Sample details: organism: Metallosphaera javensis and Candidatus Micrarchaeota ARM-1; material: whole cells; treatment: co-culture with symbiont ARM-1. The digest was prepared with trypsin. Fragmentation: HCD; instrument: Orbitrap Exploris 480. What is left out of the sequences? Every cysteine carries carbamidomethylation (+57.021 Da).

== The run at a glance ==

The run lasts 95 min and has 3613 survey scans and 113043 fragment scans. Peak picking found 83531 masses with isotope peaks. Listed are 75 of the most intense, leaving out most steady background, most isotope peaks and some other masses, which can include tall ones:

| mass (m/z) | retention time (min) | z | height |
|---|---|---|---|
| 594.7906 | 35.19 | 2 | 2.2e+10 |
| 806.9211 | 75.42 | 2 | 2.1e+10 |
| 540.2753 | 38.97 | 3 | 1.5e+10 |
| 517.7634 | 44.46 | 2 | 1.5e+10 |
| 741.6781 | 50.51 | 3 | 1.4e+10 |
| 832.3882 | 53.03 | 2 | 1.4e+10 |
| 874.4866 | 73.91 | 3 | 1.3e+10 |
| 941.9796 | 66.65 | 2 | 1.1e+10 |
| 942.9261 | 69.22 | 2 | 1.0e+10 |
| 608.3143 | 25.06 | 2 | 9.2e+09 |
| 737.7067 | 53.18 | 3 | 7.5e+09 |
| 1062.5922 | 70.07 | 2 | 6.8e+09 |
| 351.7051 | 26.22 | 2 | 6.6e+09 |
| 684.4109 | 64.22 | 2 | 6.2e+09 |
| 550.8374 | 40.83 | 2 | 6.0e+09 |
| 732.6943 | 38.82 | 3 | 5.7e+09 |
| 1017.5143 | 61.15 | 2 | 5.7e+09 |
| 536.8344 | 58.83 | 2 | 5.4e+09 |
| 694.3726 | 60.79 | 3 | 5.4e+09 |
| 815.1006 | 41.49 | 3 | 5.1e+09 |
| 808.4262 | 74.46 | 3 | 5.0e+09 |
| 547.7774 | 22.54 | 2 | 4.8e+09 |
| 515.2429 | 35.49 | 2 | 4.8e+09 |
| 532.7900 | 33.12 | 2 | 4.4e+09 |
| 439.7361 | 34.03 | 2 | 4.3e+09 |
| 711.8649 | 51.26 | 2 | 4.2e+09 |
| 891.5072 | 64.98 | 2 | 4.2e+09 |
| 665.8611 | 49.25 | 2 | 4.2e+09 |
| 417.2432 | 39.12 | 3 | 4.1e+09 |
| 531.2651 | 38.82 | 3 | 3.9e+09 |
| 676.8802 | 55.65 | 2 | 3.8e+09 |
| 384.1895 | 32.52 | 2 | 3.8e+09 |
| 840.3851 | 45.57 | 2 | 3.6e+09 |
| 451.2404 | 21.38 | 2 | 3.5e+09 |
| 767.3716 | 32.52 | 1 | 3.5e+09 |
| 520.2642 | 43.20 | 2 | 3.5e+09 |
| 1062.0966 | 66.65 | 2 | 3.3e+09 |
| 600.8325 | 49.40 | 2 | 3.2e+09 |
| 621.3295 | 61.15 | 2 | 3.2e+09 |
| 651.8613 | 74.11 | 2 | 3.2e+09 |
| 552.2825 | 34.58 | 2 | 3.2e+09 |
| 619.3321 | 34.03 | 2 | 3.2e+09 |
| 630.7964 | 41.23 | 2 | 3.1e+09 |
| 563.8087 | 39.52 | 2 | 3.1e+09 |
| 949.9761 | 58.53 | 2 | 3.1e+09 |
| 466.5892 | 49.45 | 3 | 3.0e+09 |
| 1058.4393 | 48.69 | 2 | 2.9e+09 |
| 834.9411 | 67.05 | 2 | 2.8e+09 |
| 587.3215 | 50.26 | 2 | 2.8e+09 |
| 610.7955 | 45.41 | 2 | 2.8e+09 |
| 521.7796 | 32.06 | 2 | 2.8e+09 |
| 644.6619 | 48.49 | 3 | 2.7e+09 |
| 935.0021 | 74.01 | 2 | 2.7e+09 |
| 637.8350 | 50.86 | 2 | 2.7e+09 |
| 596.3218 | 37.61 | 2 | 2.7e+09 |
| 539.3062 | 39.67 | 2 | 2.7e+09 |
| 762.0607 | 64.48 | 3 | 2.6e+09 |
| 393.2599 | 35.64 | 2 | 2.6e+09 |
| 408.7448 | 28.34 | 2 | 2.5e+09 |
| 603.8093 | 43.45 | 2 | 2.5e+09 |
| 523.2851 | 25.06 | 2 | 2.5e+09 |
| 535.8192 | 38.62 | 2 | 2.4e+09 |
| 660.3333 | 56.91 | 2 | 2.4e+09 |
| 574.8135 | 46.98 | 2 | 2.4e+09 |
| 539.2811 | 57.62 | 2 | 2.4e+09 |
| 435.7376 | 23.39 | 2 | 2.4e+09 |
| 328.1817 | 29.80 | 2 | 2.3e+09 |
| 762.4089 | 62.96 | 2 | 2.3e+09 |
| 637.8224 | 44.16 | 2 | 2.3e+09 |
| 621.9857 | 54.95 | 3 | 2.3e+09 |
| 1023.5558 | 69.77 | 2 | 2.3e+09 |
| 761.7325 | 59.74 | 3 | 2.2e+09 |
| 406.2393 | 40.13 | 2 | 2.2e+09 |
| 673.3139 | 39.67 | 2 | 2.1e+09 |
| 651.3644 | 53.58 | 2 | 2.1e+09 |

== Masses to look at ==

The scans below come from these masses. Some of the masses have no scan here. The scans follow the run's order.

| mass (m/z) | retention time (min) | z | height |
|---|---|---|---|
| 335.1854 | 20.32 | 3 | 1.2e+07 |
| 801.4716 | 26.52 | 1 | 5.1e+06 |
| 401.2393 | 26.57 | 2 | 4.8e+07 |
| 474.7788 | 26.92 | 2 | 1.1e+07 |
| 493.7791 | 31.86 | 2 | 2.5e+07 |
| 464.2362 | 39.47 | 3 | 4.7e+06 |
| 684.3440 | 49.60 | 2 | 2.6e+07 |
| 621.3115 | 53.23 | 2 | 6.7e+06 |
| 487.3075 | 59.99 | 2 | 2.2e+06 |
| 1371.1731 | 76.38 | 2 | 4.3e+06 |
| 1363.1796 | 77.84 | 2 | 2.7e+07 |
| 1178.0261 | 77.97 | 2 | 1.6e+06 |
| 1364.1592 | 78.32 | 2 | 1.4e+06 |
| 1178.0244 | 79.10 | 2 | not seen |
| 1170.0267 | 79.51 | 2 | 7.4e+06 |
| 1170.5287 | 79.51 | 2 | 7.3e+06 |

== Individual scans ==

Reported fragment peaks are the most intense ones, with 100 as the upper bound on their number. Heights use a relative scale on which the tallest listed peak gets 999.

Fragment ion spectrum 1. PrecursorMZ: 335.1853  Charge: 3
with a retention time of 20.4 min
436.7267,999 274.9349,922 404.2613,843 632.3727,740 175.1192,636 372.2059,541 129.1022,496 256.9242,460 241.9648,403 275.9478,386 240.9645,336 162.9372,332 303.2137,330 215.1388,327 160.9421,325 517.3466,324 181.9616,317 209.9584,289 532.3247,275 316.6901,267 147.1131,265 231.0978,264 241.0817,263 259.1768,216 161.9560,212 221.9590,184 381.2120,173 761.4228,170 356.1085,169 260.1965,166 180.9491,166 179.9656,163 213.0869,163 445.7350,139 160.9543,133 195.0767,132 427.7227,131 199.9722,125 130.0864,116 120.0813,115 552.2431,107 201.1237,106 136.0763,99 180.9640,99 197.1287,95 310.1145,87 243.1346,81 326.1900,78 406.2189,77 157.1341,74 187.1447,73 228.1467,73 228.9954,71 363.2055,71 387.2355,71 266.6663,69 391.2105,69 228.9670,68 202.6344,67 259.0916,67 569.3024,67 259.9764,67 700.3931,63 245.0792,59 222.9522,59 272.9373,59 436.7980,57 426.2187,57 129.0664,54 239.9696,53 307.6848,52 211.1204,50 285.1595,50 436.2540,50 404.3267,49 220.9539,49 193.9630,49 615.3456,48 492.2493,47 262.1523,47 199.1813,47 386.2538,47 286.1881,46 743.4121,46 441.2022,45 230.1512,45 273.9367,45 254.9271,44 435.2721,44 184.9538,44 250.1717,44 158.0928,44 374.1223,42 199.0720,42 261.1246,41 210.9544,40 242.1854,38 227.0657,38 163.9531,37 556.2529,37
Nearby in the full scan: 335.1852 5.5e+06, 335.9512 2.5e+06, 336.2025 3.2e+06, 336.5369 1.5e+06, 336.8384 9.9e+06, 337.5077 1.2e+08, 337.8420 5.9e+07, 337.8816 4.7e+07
Call: EIDELTRK, 0.40 / EIEDLTRK, 0.40 / anything else, 0.20
The peaks leave doubt about the order of one residue pair.
Explained peaks for the first candidate:
- 147.1131: y(1) +K
- 303.2137: y(2) +R
- 404.2613: y(3) +T
- 202.6344: y(3)++
- 517.3466: y(4) +L
- 259.1768: y(4)++
- 761.4228: y(6) +DE
- 381.2120: y(6)++
- 243.1346: b(2) +EI
- 129.1022: y(1)-H2O
- 130.0864: y(1)-NH3
- 286.1881: y(2)-NH3
- 386.2538: y(3)-H2O
- 387.2355: y(3)-NH3
- 250.1717: y(4)-H2O++
- 743.4121: y(6)-H2O
- 372.2059: y(6)-H2O++
- 215.1388: a(2)

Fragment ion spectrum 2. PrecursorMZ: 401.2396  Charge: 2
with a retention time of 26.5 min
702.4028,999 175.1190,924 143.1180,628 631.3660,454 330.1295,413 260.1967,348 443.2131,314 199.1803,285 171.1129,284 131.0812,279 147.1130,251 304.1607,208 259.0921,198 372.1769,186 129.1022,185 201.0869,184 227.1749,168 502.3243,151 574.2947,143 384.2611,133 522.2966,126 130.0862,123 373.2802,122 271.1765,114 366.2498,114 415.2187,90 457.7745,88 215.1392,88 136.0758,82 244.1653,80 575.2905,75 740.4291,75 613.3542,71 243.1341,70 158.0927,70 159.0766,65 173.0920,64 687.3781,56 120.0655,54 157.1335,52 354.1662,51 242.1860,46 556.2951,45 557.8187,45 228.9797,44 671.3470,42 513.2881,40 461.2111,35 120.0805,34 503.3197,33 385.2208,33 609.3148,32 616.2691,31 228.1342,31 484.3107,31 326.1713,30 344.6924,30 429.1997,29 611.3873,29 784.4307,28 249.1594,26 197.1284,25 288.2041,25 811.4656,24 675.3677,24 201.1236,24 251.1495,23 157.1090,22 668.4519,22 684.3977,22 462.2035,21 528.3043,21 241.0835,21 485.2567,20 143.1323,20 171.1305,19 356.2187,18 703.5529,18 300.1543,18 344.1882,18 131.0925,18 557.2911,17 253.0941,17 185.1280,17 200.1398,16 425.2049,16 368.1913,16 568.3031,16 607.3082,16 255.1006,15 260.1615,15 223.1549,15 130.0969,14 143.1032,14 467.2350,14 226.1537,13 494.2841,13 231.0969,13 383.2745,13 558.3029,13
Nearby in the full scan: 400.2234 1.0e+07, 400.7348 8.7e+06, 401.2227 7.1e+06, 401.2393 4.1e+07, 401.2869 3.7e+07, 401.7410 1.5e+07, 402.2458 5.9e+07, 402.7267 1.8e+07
Call: VAEEIIK, 0.95
Explained peaks:
- 147.1130: y(1) +K
- 260.1967: y(2) +I
- 373.2802: y(3) +I
- 502.3243: y(4) +E
- 631.3660: y(5) +E
- 702.4028: y(6) +A
- 171.1129: b(2) +VA
- 300.1543: b(3) +E
- 429.1997: b(4) +E
- 129.1022: y(1)-H2O
- 130.0862: y(1)-NH3
- 242.1860: y(2)-H2O
- 484.3107: y(4)-H2O
- 613.3542: y(5)-H2O
- 684.3977: y(6)-H2O
- 143.1180: a(2)
- 330.1295: internal AEE
- 354.1662: internal EEI-H2O
- 356.2187: internal EII
- 372.1769: internal EEI
- 443.2131: internal AEEI
- 485.2567: internal EEII

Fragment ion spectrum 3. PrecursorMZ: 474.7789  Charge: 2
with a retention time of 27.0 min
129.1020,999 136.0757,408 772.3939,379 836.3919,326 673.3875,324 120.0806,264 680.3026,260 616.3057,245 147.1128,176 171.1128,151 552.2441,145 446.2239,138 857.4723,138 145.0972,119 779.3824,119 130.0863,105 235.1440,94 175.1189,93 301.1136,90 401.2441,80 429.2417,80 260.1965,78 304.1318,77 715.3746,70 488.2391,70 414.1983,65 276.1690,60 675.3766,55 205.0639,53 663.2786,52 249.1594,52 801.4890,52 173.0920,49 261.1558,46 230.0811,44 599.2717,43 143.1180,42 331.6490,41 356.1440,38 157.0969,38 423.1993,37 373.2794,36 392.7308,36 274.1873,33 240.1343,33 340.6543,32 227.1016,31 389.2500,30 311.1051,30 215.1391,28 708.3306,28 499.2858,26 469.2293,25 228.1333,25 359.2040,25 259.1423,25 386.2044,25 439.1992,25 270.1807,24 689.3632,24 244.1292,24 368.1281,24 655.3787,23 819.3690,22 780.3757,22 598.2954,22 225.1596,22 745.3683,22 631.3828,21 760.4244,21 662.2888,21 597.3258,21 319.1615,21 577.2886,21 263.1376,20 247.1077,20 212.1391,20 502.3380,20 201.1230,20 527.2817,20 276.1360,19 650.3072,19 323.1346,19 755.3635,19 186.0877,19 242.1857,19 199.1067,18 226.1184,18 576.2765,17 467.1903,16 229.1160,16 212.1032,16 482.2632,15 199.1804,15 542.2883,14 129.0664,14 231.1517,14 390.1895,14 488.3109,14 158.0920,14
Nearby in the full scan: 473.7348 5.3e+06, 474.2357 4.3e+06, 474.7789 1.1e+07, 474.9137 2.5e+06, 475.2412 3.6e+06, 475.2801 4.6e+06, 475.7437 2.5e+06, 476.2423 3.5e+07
Call: FKGQDLLK, 0.85 / anything else, 0.15
Explained peaks:
- 147.1128: y(1) +K
- 260.1965: y(2) +L
- 373.2794: y(3) +L
- 488.3109: y(4) +D
- 673.3875: y(6) +GQ
- 801.4890: y(7) +K
- 401.2441: y(7)++
- 276.1690: b(2) +FK
- 576.2765: b(5) +GQD
- 689.3632: b(6) +L
- 129.1020: y(1)-H2O
- 130.0863: y(1)-NH3
- 242.1857: y(2)-H2O
- 655.3787: y(6)-H2O
- 392.7308: y(7)-NH3++
- 259.1423: b(2)-NH3
- 120.0806: F immonium

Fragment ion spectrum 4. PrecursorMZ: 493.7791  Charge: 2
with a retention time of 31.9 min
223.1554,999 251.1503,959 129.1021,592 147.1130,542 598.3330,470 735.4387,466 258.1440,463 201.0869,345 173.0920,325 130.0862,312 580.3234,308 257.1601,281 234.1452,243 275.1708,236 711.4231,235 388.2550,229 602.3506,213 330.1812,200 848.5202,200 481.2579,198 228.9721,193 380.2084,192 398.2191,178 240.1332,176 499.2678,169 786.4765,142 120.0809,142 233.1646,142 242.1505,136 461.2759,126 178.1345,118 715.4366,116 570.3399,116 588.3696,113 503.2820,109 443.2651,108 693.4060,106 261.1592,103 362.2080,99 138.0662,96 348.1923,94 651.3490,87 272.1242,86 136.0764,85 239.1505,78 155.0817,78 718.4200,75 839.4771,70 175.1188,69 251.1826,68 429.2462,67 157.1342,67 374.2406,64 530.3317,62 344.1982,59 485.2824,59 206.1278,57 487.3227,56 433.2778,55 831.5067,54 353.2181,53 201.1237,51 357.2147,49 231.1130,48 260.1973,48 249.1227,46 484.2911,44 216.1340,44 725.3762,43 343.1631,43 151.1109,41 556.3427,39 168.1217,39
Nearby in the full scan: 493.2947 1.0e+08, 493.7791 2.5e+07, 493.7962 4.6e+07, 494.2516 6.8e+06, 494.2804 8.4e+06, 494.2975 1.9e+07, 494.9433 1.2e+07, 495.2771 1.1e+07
Call: AEALVENLK, 0.99
Explained peaks:
- 147.1130: y(1) +K
- 260.1973: y(2) +L
- 374.2406: y(3) +N
- 503.2820: y(4) +E
- 602.3506: y(5) +V
- 715.4366: y(6) +L
- 786.4765: y(7) +A
- 201.0869: b(2) +AE
- 272.1242: b(3) +A
- 129.1021: y(1)-H2O
- 130.0862: y(1)-NH3
- 357.2147: y(3)-NH3
- 173.0920: a(2)

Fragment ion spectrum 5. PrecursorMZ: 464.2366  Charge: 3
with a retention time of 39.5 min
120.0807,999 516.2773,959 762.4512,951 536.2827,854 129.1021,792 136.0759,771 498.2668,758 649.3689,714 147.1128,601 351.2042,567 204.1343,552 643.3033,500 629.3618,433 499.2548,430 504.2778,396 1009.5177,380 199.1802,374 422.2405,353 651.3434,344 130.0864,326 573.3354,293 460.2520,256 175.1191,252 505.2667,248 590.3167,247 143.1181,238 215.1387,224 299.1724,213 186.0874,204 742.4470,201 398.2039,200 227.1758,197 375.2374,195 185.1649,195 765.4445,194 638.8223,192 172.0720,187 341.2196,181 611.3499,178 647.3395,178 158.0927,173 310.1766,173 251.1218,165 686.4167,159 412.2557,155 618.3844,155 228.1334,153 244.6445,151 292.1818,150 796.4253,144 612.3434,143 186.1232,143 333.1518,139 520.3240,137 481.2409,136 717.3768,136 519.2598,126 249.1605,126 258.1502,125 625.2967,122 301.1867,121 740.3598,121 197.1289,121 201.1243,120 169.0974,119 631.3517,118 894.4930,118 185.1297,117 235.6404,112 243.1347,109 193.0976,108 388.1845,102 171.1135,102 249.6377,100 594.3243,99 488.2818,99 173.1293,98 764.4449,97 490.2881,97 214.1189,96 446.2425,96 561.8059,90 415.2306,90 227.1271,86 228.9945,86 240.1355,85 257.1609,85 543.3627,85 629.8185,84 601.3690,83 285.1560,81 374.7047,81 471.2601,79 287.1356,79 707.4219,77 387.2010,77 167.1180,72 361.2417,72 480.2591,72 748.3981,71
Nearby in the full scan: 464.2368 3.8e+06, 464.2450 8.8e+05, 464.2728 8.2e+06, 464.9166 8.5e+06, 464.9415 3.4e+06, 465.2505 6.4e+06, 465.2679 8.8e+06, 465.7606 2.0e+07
Call: ERELDPFETVR, 0.90
Explained peaks:
- 175.1191: y(1) +R
- 375.2374: y(3) +TV
- 504.2778: y(4) +E
- 651.3434: y(5) +F
- 748.3981: y(6) +P
- 374.7047: y(6)++
- 643.3033: b(5)
- 740.3598: b(6) +P
- 158.0927: y(1)-NH3
- 257.1609: y(2)-NH3
- 625.2967: b(5)-H2O
- 387.2010: a(3)
- 120.0807: F immonium

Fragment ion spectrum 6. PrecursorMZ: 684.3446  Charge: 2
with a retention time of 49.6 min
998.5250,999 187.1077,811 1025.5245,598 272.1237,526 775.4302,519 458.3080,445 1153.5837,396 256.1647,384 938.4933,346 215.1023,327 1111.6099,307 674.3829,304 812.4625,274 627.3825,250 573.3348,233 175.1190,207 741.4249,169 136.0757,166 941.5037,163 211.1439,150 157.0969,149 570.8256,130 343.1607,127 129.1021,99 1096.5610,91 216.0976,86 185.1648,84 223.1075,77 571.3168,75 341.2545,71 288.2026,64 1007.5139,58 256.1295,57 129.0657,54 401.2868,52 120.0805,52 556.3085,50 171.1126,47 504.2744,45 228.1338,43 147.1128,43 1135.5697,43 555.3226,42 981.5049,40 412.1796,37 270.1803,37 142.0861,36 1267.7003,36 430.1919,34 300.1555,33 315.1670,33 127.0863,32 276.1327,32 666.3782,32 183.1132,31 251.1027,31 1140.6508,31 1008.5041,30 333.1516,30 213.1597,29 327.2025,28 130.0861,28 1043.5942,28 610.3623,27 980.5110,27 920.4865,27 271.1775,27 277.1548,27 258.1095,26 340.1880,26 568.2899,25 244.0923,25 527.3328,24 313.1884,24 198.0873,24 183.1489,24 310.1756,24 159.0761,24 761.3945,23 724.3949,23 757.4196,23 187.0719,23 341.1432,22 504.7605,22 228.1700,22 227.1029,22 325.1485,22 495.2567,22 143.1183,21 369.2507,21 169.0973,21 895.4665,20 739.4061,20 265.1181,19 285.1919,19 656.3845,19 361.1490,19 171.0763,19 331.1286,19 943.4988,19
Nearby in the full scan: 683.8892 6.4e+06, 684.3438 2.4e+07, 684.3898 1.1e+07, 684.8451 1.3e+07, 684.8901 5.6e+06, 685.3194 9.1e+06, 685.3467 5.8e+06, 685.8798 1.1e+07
Call: DVGASYTTDGLLR, 0.99
Explained peaks:
- 175.1190: y(1) +R
- 288.2026: y(2) +L
- 401.2868: y(3) +L
- 458.3080: y(4) +G
- 573.3348: y(5) +D
- 674.3829: y(6) +T
- 775.4302: y(7) +T
- 938.4933: y(8) +Y
- 1025.5245: y(9) +S
- 1096.5610: y(10) +A
- 1153.5837: y(11) +G
- 215.1023: b(2) +DV
- 272.1237: b(3) +G
- 343.1607: b(4) +A
- 430.1919: b(5) +S
- 271.1775: y(2)-NH3
- 555.3226: y(5)-H2O
- 556.3085: y(5)-NH3
- 757.4196: y(7)-H2O
- 920.4865: y(8)-H2O
- 1007.5139: y(9)-H2O
- 1008.5041: y(9)-NH3
- 1135.5697: y(11)-H2O
- 568.2899: y(11)-H2O++
- 325.1485: b(4)-H2O
- 412.1796: b(5)-H2O
- 187.1077: a(2)
- 315.1670: a(4)
- 129.0657: internal GA
- 129.1021: internal VG-CO
- 143.1183: internal GL-CO
- 157.0969: internal VG
- 159.0761: internal AS
- 171.1126: internal GL
- 198.0873: internal GAS-H2O
- 216.0976: internal GAS
- 223.1075: internal SY-CO
- 228.1338: internal VGA
- 251.1027: internal SY
- 265.1181: internal YT
- 136.0757: Y immonium

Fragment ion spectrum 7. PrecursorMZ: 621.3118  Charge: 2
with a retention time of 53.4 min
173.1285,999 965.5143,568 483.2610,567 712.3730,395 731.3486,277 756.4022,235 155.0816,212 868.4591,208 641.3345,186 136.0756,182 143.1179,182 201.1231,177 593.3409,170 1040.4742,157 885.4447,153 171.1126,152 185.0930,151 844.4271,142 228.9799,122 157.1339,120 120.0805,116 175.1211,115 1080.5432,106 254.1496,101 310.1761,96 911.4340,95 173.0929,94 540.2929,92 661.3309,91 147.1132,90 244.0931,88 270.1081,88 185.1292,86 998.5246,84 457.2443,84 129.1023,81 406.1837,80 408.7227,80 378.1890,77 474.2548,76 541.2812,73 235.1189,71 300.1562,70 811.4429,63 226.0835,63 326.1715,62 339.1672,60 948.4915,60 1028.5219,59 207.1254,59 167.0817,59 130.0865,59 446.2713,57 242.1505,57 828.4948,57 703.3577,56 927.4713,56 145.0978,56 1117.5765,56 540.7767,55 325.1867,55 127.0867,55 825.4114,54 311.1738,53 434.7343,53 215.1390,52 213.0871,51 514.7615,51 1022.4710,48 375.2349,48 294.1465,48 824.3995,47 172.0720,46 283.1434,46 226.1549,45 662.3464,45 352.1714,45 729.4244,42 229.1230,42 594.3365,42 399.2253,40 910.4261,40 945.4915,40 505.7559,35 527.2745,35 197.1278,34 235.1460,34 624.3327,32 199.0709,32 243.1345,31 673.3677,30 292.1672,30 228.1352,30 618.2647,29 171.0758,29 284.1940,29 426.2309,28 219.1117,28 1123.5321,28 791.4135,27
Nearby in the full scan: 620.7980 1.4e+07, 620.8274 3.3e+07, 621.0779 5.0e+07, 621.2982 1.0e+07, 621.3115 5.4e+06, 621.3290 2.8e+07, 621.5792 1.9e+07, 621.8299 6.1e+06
Call: ENLEYFASLR, 0.90
Explained peaks:
- 175.1211: y(1) +R
- 375.2349: y(3) +SL
- 446.2713: y(4) +A
- 593.3409: y(5) +F
- 756.4022: y(6) +Y
- 885.4447: y(7) +E
- 998.5246: y(8) +L
- 244.0931: b(2) +EN
- 226.0835: b(2)-H2O
- 339.1672: b(3)-H2O
- 120.0805: F immonium
- 136.0756: Y immonium

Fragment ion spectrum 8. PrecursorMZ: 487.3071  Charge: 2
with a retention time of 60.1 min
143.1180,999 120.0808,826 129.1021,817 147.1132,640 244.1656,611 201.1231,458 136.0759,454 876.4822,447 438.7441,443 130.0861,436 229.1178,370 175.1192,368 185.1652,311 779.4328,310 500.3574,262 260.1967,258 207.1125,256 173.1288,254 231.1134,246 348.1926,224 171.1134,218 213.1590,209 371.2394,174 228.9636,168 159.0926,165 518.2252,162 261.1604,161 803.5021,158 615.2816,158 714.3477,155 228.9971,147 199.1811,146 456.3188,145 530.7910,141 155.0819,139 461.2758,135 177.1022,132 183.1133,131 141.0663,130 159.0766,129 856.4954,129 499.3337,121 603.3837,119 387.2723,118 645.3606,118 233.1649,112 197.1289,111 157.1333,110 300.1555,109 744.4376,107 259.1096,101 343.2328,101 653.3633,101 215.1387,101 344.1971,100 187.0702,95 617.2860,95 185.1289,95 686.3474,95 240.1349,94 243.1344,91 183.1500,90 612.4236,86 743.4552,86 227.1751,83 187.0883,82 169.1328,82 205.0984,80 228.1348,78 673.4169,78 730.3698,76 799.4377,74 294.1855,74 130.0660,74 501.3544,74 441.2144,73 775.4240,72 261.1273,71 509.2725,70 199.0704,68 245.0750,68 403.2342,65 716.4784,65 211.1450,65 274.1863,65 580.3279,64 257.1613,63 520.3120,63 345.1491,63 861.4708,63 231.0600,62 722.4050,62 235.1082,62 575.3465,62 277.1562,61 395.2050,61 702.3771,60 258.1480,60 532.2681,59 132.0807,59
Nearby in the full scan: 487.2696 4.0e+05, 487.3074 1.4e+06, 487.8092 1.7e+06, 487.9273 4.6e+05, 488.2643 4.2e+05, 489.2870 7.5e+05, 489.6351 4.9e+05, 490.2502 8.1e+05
Call: GLSLFLVPK, 0.95
Explained peaks:
- 147.1132: y(1) +K
- 244.1656: y(2) +P
- 343.2328: y(3) +V
- 456.3188: y(4) +L
- 603.3837: y(5) +F
- 716.4784: y(6) +L
- 803.5021: y(7) +S
- 171.1134: b(2) +GL
- 258.1480: b(3) +S
- 129.1021: y(1)-H2O
- 130.0861: y(1)-NH3
- 240.1349: b(3)-H2O
- 143.1180: a(2)
- 348.1926: internal SLF
- 461.2758: internal LSLF
- 120.0808: F immonium

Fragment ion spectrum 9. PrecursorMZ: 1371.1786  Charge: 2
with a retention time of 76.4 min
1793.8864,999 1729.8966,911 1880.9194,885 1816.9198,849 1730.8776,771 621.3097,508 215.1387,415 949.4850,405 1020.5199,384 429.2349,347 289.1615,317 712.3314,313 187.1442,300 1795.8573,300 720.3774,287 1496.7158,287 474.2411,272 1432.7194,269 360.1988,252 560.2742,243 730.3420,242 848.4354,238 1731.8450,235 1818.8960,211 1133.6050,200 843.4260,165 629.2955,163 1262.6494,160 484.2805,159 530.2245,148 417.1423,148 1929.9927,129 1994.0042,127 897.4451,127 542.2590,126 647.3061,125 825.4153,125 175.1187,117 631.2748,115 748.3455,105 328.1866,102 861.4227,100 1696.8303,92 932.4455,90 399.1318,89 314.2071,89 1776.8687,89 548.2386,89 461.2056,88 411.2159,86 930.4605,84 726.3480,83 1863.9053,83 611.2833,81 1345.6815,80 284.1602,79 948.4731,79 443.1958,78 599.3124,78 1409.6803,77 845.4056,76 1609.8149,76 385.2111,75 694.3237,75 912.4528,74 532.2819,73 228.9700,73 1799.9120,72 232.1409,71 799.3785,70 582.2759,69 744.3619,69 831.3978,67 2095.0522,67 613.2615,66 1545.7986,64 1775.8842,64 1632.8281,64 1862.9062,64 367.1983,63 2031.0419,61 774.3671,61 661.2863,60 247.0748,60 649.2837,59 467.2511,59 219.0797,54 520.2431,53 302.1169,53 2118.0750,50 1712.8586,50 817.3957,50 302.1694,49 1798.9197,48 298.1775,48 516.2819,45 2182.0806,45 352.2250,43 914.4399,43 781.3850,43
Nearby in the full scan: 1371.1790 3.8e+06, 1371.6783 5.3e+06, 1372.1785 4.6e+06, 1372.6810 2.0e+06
Call: none found

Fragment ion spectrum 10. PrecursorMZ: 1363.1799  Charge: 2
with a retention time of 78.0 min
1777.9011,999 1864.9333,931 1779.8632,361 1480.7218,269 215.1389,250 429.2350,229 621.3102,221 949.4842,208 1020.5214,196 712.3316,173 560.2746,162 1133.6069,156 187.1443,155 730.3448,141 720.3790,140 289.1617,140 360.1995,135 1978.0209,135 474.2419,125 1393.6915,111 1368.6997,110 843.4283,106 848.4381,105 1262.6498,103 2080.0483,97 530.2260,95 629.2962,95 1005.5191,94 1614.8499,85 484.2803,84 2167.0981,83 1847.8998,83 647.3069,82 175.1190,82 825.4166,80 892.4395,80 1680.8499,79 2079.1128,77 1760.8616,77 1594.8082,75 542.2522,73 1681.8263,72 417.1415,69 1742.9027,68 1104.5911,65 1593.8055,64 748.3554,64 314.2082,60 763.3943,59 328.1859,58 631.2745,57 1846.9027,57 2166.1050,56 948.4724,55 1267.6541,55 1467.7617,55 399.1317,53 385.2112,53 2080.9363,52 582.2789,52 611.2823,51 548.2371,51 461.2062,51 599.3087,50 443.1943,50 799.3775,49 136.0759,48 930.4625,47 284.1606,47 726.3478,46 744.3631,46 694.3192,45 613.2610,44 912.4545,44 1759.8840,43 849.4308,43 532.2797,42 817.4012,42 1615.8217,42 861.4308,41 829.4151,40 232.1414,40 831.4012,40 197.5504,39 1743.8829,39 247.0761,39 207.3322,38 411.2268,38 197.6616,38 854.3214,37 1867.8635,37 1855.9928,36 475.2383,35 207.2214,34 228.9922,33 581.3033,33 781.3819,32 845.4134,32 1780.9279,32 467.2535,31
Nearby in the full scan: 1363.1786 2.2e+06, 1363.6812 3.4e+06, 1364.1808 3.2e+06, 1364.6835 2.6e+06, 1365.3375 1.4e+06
Call: no peptide assigned

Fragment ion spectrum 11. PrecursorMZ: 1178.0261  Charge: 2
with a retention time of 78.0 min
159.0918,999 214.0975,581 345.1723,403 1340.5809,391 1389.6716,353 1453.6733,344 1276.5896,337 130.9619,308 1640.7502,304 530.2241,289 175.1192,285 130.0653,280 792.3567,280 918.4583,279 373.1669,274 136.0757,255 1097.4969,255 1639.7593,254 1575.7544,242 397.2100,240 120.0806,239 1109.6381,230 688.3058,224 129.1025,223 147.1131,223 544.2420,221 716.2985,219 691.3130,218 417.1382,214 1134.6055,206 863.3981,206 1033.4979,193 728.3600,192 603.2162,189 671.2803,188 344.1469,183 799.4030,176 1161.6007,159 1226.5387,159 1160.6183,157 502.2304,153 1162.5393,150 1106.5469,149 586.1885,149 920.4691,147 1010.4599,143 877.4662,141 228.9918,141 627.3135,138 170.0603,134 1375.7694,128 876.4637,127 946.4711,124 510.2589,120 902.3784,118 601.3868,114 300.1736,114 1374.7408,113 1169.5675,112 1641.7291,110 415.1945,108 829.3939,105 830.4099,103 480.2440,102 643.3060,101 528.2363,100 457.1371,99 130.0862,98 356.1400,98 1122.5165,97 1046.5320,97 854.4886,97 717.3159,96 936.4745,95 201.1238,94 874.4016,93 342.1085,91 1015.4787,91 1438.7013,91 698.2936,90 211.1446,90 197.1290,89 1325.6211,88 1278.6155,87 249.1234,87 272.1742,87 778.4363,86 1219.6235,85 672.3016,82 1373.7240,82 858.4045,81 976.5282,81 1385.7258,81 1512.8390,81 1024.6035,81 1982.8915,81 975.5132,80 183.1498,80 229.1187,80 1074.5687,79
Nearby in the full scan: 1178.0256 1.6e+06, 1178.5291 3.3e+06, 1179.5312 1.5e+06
Call: WWDDLWLNESFATFM[+15.9949]SYK, 0.99
Explained peaks:
- 147.1131: y(1) +K
- 397.2100: y(3) +SY
- 544.2420: y(4) +M[+15.9949]
- 691.3130: y(5) +F
- 792.3567: y(6) +T
- 863.3981: y(7) +A
- 1010.4599: y(8) +F
- 1097.4969: y(9) +S
- 1226.5387: y(10) +E
- 1340.5809: y(11) +N
- 1453.6733: y(12) +L
- 1639.7593: y(13) +W
- 1982.8915: y(16) +DDL
- 373.1669: b(2) +WW
- 603.2162: b(4) +DD
- 716.2985: b(5) +L
- 902.3784: b(6) +W
- 1015.4787: b(7) +L
- 129.1025: y(1)-H2O
- 130.0862: y(1)-NH3
- 480.2440: y(4)-CH4SO
- 627.3135: y(5)-CH4SO
- 728.3600: y(6)-CH4SO
- 799.4030: y(7)-CH4SO
- 946.4711: y(8)-CH4SO
- 1033.4979: y(9)-CH4SO
- 1162.5393: y(10)-CH4SO
- 1276.5896: y(11)-CH4SO
- 1389.6716: y(12)-CH4SO
- 1575.7544: y(13)-CH4SO
- 698.2936: b(5)-H2O
- 345.1723: a(2)
- 688.3058: a(5)
- 344.1469: internal DDL
- 415.1945: internal DLW
- 417.1382: internal WDD
- 530.2241: internal WDDL
- 120.0806: F immonium
- 136.0757: Y immonium
- 159.0918: W immonium
- 1640.7502: y(13) iso1

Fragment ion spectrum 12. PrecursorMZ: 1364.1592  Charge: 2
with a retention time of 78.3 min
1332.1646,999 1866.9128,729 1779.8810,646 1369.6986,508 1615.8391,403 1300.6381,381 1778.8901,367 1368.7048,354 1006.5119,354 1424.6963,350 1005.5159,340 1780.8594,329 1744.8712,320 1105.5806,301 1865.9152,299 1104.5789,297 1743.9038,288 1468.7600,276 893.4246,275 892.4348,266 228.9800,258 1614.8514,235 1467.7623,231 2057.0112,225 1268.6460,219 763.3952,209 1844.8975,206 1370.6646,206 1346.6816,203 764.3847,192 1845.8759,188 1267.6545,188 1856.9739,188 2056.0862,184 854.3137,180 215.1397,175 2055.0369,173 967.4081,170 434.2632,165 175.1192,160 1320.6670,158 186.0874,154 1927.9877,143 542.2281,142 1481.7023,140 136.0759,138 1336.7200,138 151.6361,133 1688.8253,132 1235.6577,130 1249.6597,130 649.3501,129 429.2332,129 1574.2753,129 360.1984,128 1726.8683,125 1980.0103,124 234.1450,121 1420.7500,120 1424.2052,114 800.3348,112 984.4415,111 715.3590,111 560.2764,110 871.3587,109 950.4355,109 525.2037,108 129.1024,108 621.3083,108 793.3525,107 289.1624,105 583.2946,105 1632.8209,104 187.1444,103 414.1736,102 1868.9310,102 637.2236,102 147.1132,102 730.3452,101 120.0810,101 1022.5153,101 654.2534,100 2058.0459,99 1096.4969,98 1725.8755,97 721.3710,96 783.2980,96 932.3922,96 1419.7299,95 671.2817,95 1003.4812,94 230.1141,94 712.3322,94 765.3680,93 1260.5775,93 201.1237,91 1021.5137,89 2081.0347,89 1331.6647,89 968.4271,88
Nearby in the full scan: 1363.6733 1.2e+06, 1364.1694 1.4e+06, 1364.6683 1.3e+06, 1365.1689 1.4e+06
Call: TIVDMSTISPSVSM[+15.9949]ELATQVFNAGGR, 0.90
Explained peaks:
- 175.1192: y(1) +R
- 289.1624: y(3) +GG
- 360.1984: y(4) +A
- 621.3083: y(6) +FN
- 1779.8810: y(17)
- 1866.9128: y(18) +S
- 1980.0103: y(19) +I
- 2081.0347: y(20) +T
- 215.1397: b(2) +TI
- 429.2332: b(4) +VD
- 560.2764: b(5) +M
- 1778.8901: b(17)
- 1003.4812: y(10)-NH3
- 730.3452: b(7)-H2O
- 1300.6381: b(13)-H2O
- 187.1444: a(2)
- 120.0810: F immonium

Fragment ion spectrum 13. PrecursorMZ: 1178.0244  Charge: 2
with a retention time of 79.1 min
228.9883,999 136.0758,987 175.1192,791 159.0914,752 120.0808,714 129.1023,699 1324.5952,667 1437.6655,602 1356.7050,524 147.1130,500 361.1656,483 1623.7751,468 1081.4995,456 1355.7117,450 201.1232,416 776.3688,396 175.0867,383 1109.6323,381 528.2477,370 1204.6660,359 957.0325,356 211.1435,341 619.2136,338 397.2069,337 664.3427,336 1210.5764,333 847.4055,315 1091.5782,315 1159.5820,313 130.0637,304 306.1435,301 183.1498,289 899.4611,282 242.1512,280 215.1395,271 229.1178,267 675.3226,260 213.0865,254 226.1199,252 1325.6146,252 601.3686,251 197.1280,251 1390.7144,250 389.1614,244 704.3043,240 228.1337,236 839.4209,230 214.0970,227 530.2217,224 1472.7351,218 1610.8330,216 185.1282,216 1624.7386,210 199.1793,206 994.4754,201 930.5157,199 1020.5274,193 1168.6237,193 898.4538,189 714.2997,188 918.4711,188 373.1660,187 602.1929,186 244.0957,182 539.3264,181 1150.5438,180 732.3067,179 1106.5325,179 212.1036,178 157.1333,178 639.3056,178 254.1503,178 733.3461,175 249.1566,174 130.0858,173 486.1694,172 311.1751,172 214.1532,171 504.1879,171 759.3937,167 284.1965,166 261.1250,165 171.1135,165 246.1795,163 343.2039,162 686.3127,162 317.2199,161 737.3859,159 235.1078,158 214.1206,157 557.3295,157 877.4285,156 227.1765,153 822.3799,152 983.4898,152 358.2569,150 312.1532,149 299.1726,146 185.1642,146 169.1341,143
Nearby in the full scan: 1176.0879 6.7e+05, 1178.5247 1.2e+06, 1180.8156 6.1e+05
Call: W[+15.9949]WDDLWLNESFATFMSYK, 0.35 / WW[+15.9949]DDLWLNESFATFMSYK, 0.35 / anything else, 0.30
Too few site-determining ions to place the modification firmly.
Explained peaks for the first candidate:
- 147.1130: y(1) +K
- 397.2069: y(3) +SY
- 528.2477: y(4) +M
- 675.3226: y(5) +F
- 776.3688: y(6) +T
- 847.4055: y(7) +A
- 994.4754: y(8) +F
- 1081.4995: y(9) +S
- 1324.5952: y(11) +NE
- 1437.6655: y(12) +L
- 1623.7751: y(13) +W
- 389.1614: b(2) +W[+15.9949]W
- 504.1879: b(3) +D
- 619.2136: b(4) +D
- 732.3067: b(5) +L
- 129.1023: y(1)-H2O
- 130.0858: y(1)-NH3
- 486.1694: b(3)-H2O
- 714.2997: b(5)-H2O
- 175.0867: a(1)
- 361.1656: a(2)
- 704.3043: a(5)
- 306.1435: internal SFA
- 530.2217: internal WDDL
- 120.0808: F immonium
- 136.0758: Y immonium
- 159.0914: W immonium

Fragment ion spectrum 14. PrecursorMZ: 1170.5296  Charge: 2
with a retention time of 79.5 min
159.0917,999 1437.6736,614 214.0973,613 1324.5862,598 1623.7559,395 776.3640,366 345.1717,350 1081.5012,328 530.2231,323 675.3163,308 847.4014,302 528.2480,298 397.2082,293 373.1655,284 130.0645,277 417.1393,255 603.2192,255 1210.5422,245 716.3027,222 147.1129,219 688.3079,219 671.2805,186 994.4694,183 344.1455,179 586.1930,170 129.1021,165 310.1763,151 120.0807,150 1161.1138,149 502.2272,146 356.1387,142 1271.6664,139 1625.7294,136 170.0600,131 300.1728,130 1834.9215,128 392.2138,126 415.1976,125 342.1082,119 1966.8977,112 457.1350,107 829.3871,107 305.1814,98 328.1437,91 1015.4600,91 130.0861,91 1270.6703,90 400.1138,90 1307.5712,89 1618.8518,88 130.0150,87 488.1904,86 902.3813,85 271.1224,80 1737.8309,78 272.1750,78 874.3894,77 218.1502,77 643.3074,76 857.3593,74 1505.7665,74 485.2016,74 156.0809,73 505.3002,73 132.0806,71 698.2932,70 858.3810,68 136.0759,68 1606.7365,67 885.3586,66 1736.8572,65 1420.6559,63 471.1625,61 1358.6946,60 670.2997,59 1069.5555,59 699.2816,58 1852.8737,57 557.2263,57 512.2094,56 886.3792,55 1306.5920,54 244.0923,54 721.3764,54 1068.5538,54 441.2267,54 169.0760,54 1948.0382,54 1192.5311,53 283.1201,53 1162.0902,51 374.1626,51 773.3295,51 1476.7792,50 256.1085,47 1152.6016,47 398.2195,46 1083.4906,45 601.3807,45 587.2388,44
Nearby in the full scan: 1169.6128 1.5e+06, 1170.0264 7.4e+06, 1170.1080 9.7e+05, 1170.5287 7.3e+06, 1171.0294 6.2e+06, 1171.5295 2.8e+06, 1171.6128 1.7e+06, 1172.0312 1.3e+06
Call: WWDDLWLNESFATFMSYK isolated at M+1, 0.99
Explained peaks:
- 147.1129: y(1) +K
- 310.1763: y(2) +Y
- 397.2082: y(3) +S
- 528.2480: y(4) +M
- 675.3163: y(5) +F
- 776.3640: y(6) +T
- 847.4014: y(7) +A
- 994.4694: y(8) +F
- 1081.5012: y(9) +S
- 1210.5422: y(10) +E
- 1324.5862: y(11) +N
- 1437.6736: y(12) +L
- 1623.7559: y(13) +W
- 1966.8977: y(16) +DDL
- 373.1655: b(2) +WW
- 488.1904: b(3) +D
- 603.2192: b(4) +D
- 716.3027: b(5) +L
- 902.3813: b(6) +W
- 1015.4600: b(7) +L
- 129.1021: y(1)-H2O
- 130.0861: y(1)-NH3
- 829.3871: y(7)-H2O
- 1192.5311: y(10)-H2O
- 1307.5712: y(11)-NH3
- 1420.6559: y(12)-NH3
- 1606.7365: y(13)-NH3
- 698.2932: b(5)-H2O
- 345.1717: a(2)
- 688.3079: a(5)
- 874.3894: a(6)
- 244.0923: internal NE
- 272.1750: internal LW-CO
- 300.1728: internal LW
- 344.1455: internal DDL
- 415.1976: internal DLW
- 417.1393: internal WDD
- 530.2231: internal WDDL
- 120.0807: F immonium
- 136.0759: Y immonium
- 159.0917: W immonium

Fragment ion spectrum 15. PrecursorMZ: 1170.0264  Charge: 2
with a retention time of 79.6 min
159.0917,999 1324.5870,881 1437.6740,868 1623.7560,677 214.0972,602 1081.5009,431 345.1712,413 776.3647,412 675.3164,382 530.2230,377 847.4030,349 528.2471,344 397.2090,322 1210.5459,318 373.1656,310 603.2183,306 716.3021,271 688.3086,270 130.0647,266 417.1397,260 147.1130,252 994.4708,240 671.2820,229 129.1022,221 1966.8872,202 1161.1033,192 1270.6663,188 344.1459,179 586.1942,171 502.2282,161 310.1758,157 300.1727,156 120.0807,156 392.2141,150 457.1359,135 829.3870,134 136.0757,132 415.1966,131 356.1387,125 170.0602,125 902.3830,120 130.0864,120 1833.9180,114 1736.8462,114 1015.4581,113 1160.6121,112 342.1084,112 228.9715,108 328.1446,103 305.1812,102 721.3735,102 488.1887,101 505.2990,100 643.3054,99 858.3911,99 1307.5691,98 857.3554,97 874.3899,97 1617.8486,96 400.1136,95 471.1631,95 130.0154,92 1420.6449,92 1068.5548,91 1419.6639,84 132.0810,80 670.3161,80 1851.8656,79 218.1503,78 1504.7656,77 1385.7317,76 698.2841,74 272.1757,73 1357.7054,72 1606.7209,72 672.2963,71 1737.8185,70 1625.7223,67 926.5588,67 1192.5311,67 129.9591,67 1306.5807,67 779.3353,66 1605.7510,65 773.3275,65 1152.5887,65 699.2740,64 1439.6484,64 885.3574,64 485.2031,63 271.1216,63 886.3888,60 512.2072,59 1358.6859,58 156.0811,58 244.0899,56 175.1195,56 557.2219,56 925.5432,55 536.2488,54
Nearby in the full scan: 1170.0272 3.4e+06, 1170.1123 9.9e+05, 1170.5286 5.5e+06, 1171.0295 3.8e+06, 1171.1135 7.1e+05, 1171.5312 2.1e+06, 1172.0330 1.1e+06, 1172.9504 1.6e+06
Relative to scan 11, the neutral mass is about 16.00 Da lighter. Recurring here: that scan's b(2), b(4), b(5), b(6), b(7), y(1) and y(3). Moved by the same mass: scan 11's y(4) to 528.2471, y(5) to 675.3164, y(6) to 776.3647, y(7) to 847.4030, y(8) to 994.4708.
Call: WWDDLWLNESFATFMSYK, 0.99
Explained peaks:
- 147.1130: y(1) +K
- 310.1758: y(2) +Y
- 397.2090: y(3) +S
- 528.2471: y(4) +M
- 675.3164: y(5) +F
- 776.3647: y(6) +T
- 847.4030: y(7) +A
- 994.4708: y(8) +F
- 1081.5009: y(9) +S
- 1210.5459: y(10) +E
- 1324.5870: y(11) +N
- 1437.6740: y(12) +L
- 1623.7560: y(13) +W
- 1736.8462: y(14) +L
- 1851.8656: y(15) +D
- 1966.8872: y(16) +D
- 373.1656: b(2) +WW
- 488.1887: b(3) +D
- 603.2183: b(4) +D
- 716.3021: b(5) +L
- 902.3830: b(6) +W
- 1015.4581: b(7) +L
- 129.1022: y(1)-H2O
- 130.0864: y(1)-NH3
- 829.3870: y(7)-H2O
- 1192.5311: y(10)-H2O
- 1306.5807: y(11)-H2O
- 1307.5691: y(11)-NH3
- 1419.6639: y(12)-H2O
- 1420.6449: y(12)-NH3
- 1605.7510: y(13)-H2O
- 1606.7209: y(13)-NH3
- 345.1712: a(2)
- 688.3086: a(5)
- 874.3899: a(6)
- 272.1757: internal LW-CO
- 300.1727: internal LW
- 344.1459: internal DDL
- 415.1966: internal DLW
- 417.1397: internal WDD
- 530.2230: internal WDDL
- 120.0807: F immonium
- 136.0757: Y immonium
- 159.0917: W immonium

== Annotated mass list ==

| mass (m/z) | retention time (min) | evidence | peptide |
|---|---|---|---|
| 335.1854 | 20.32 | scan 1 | EIDELTRK (only a guess) |
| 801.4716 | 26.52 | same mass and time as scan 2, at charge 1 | VAEEIIK |
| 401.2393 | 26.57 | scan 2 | VAEEIIK |
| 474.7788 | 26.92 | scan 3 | FKGQDLLK |
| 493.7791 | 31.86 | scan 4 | AEALVENLK |
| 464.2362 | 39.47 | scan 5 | ERELDPFETVR |
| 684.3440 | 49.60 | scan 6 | DVGASYTTDGLLR |
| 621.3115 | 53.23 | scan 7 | ENLEYFASLR |
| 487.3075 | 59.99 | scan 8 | GLSLFLVPK |
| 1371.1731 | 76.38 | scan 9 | not assigned |
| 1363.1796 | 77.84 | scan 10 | not assigned |
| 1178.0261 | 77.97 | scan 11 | WWDDLWLNESFATFM[+15.9949]SYK |
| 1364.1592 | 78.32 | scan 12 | TIVDMSTISPSVSM[+15.9949]ELATQVFNAGGR |
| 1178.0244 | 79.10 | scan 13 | W[+15.9949]WDDLWLNESFATFMSYK (only a guess) |
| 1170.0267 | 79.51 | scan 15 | WWDDLWLNESFATFMSYK |
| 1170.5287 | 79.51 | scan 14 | WWDDLWLNESFATFMSYK isolated at M+1 |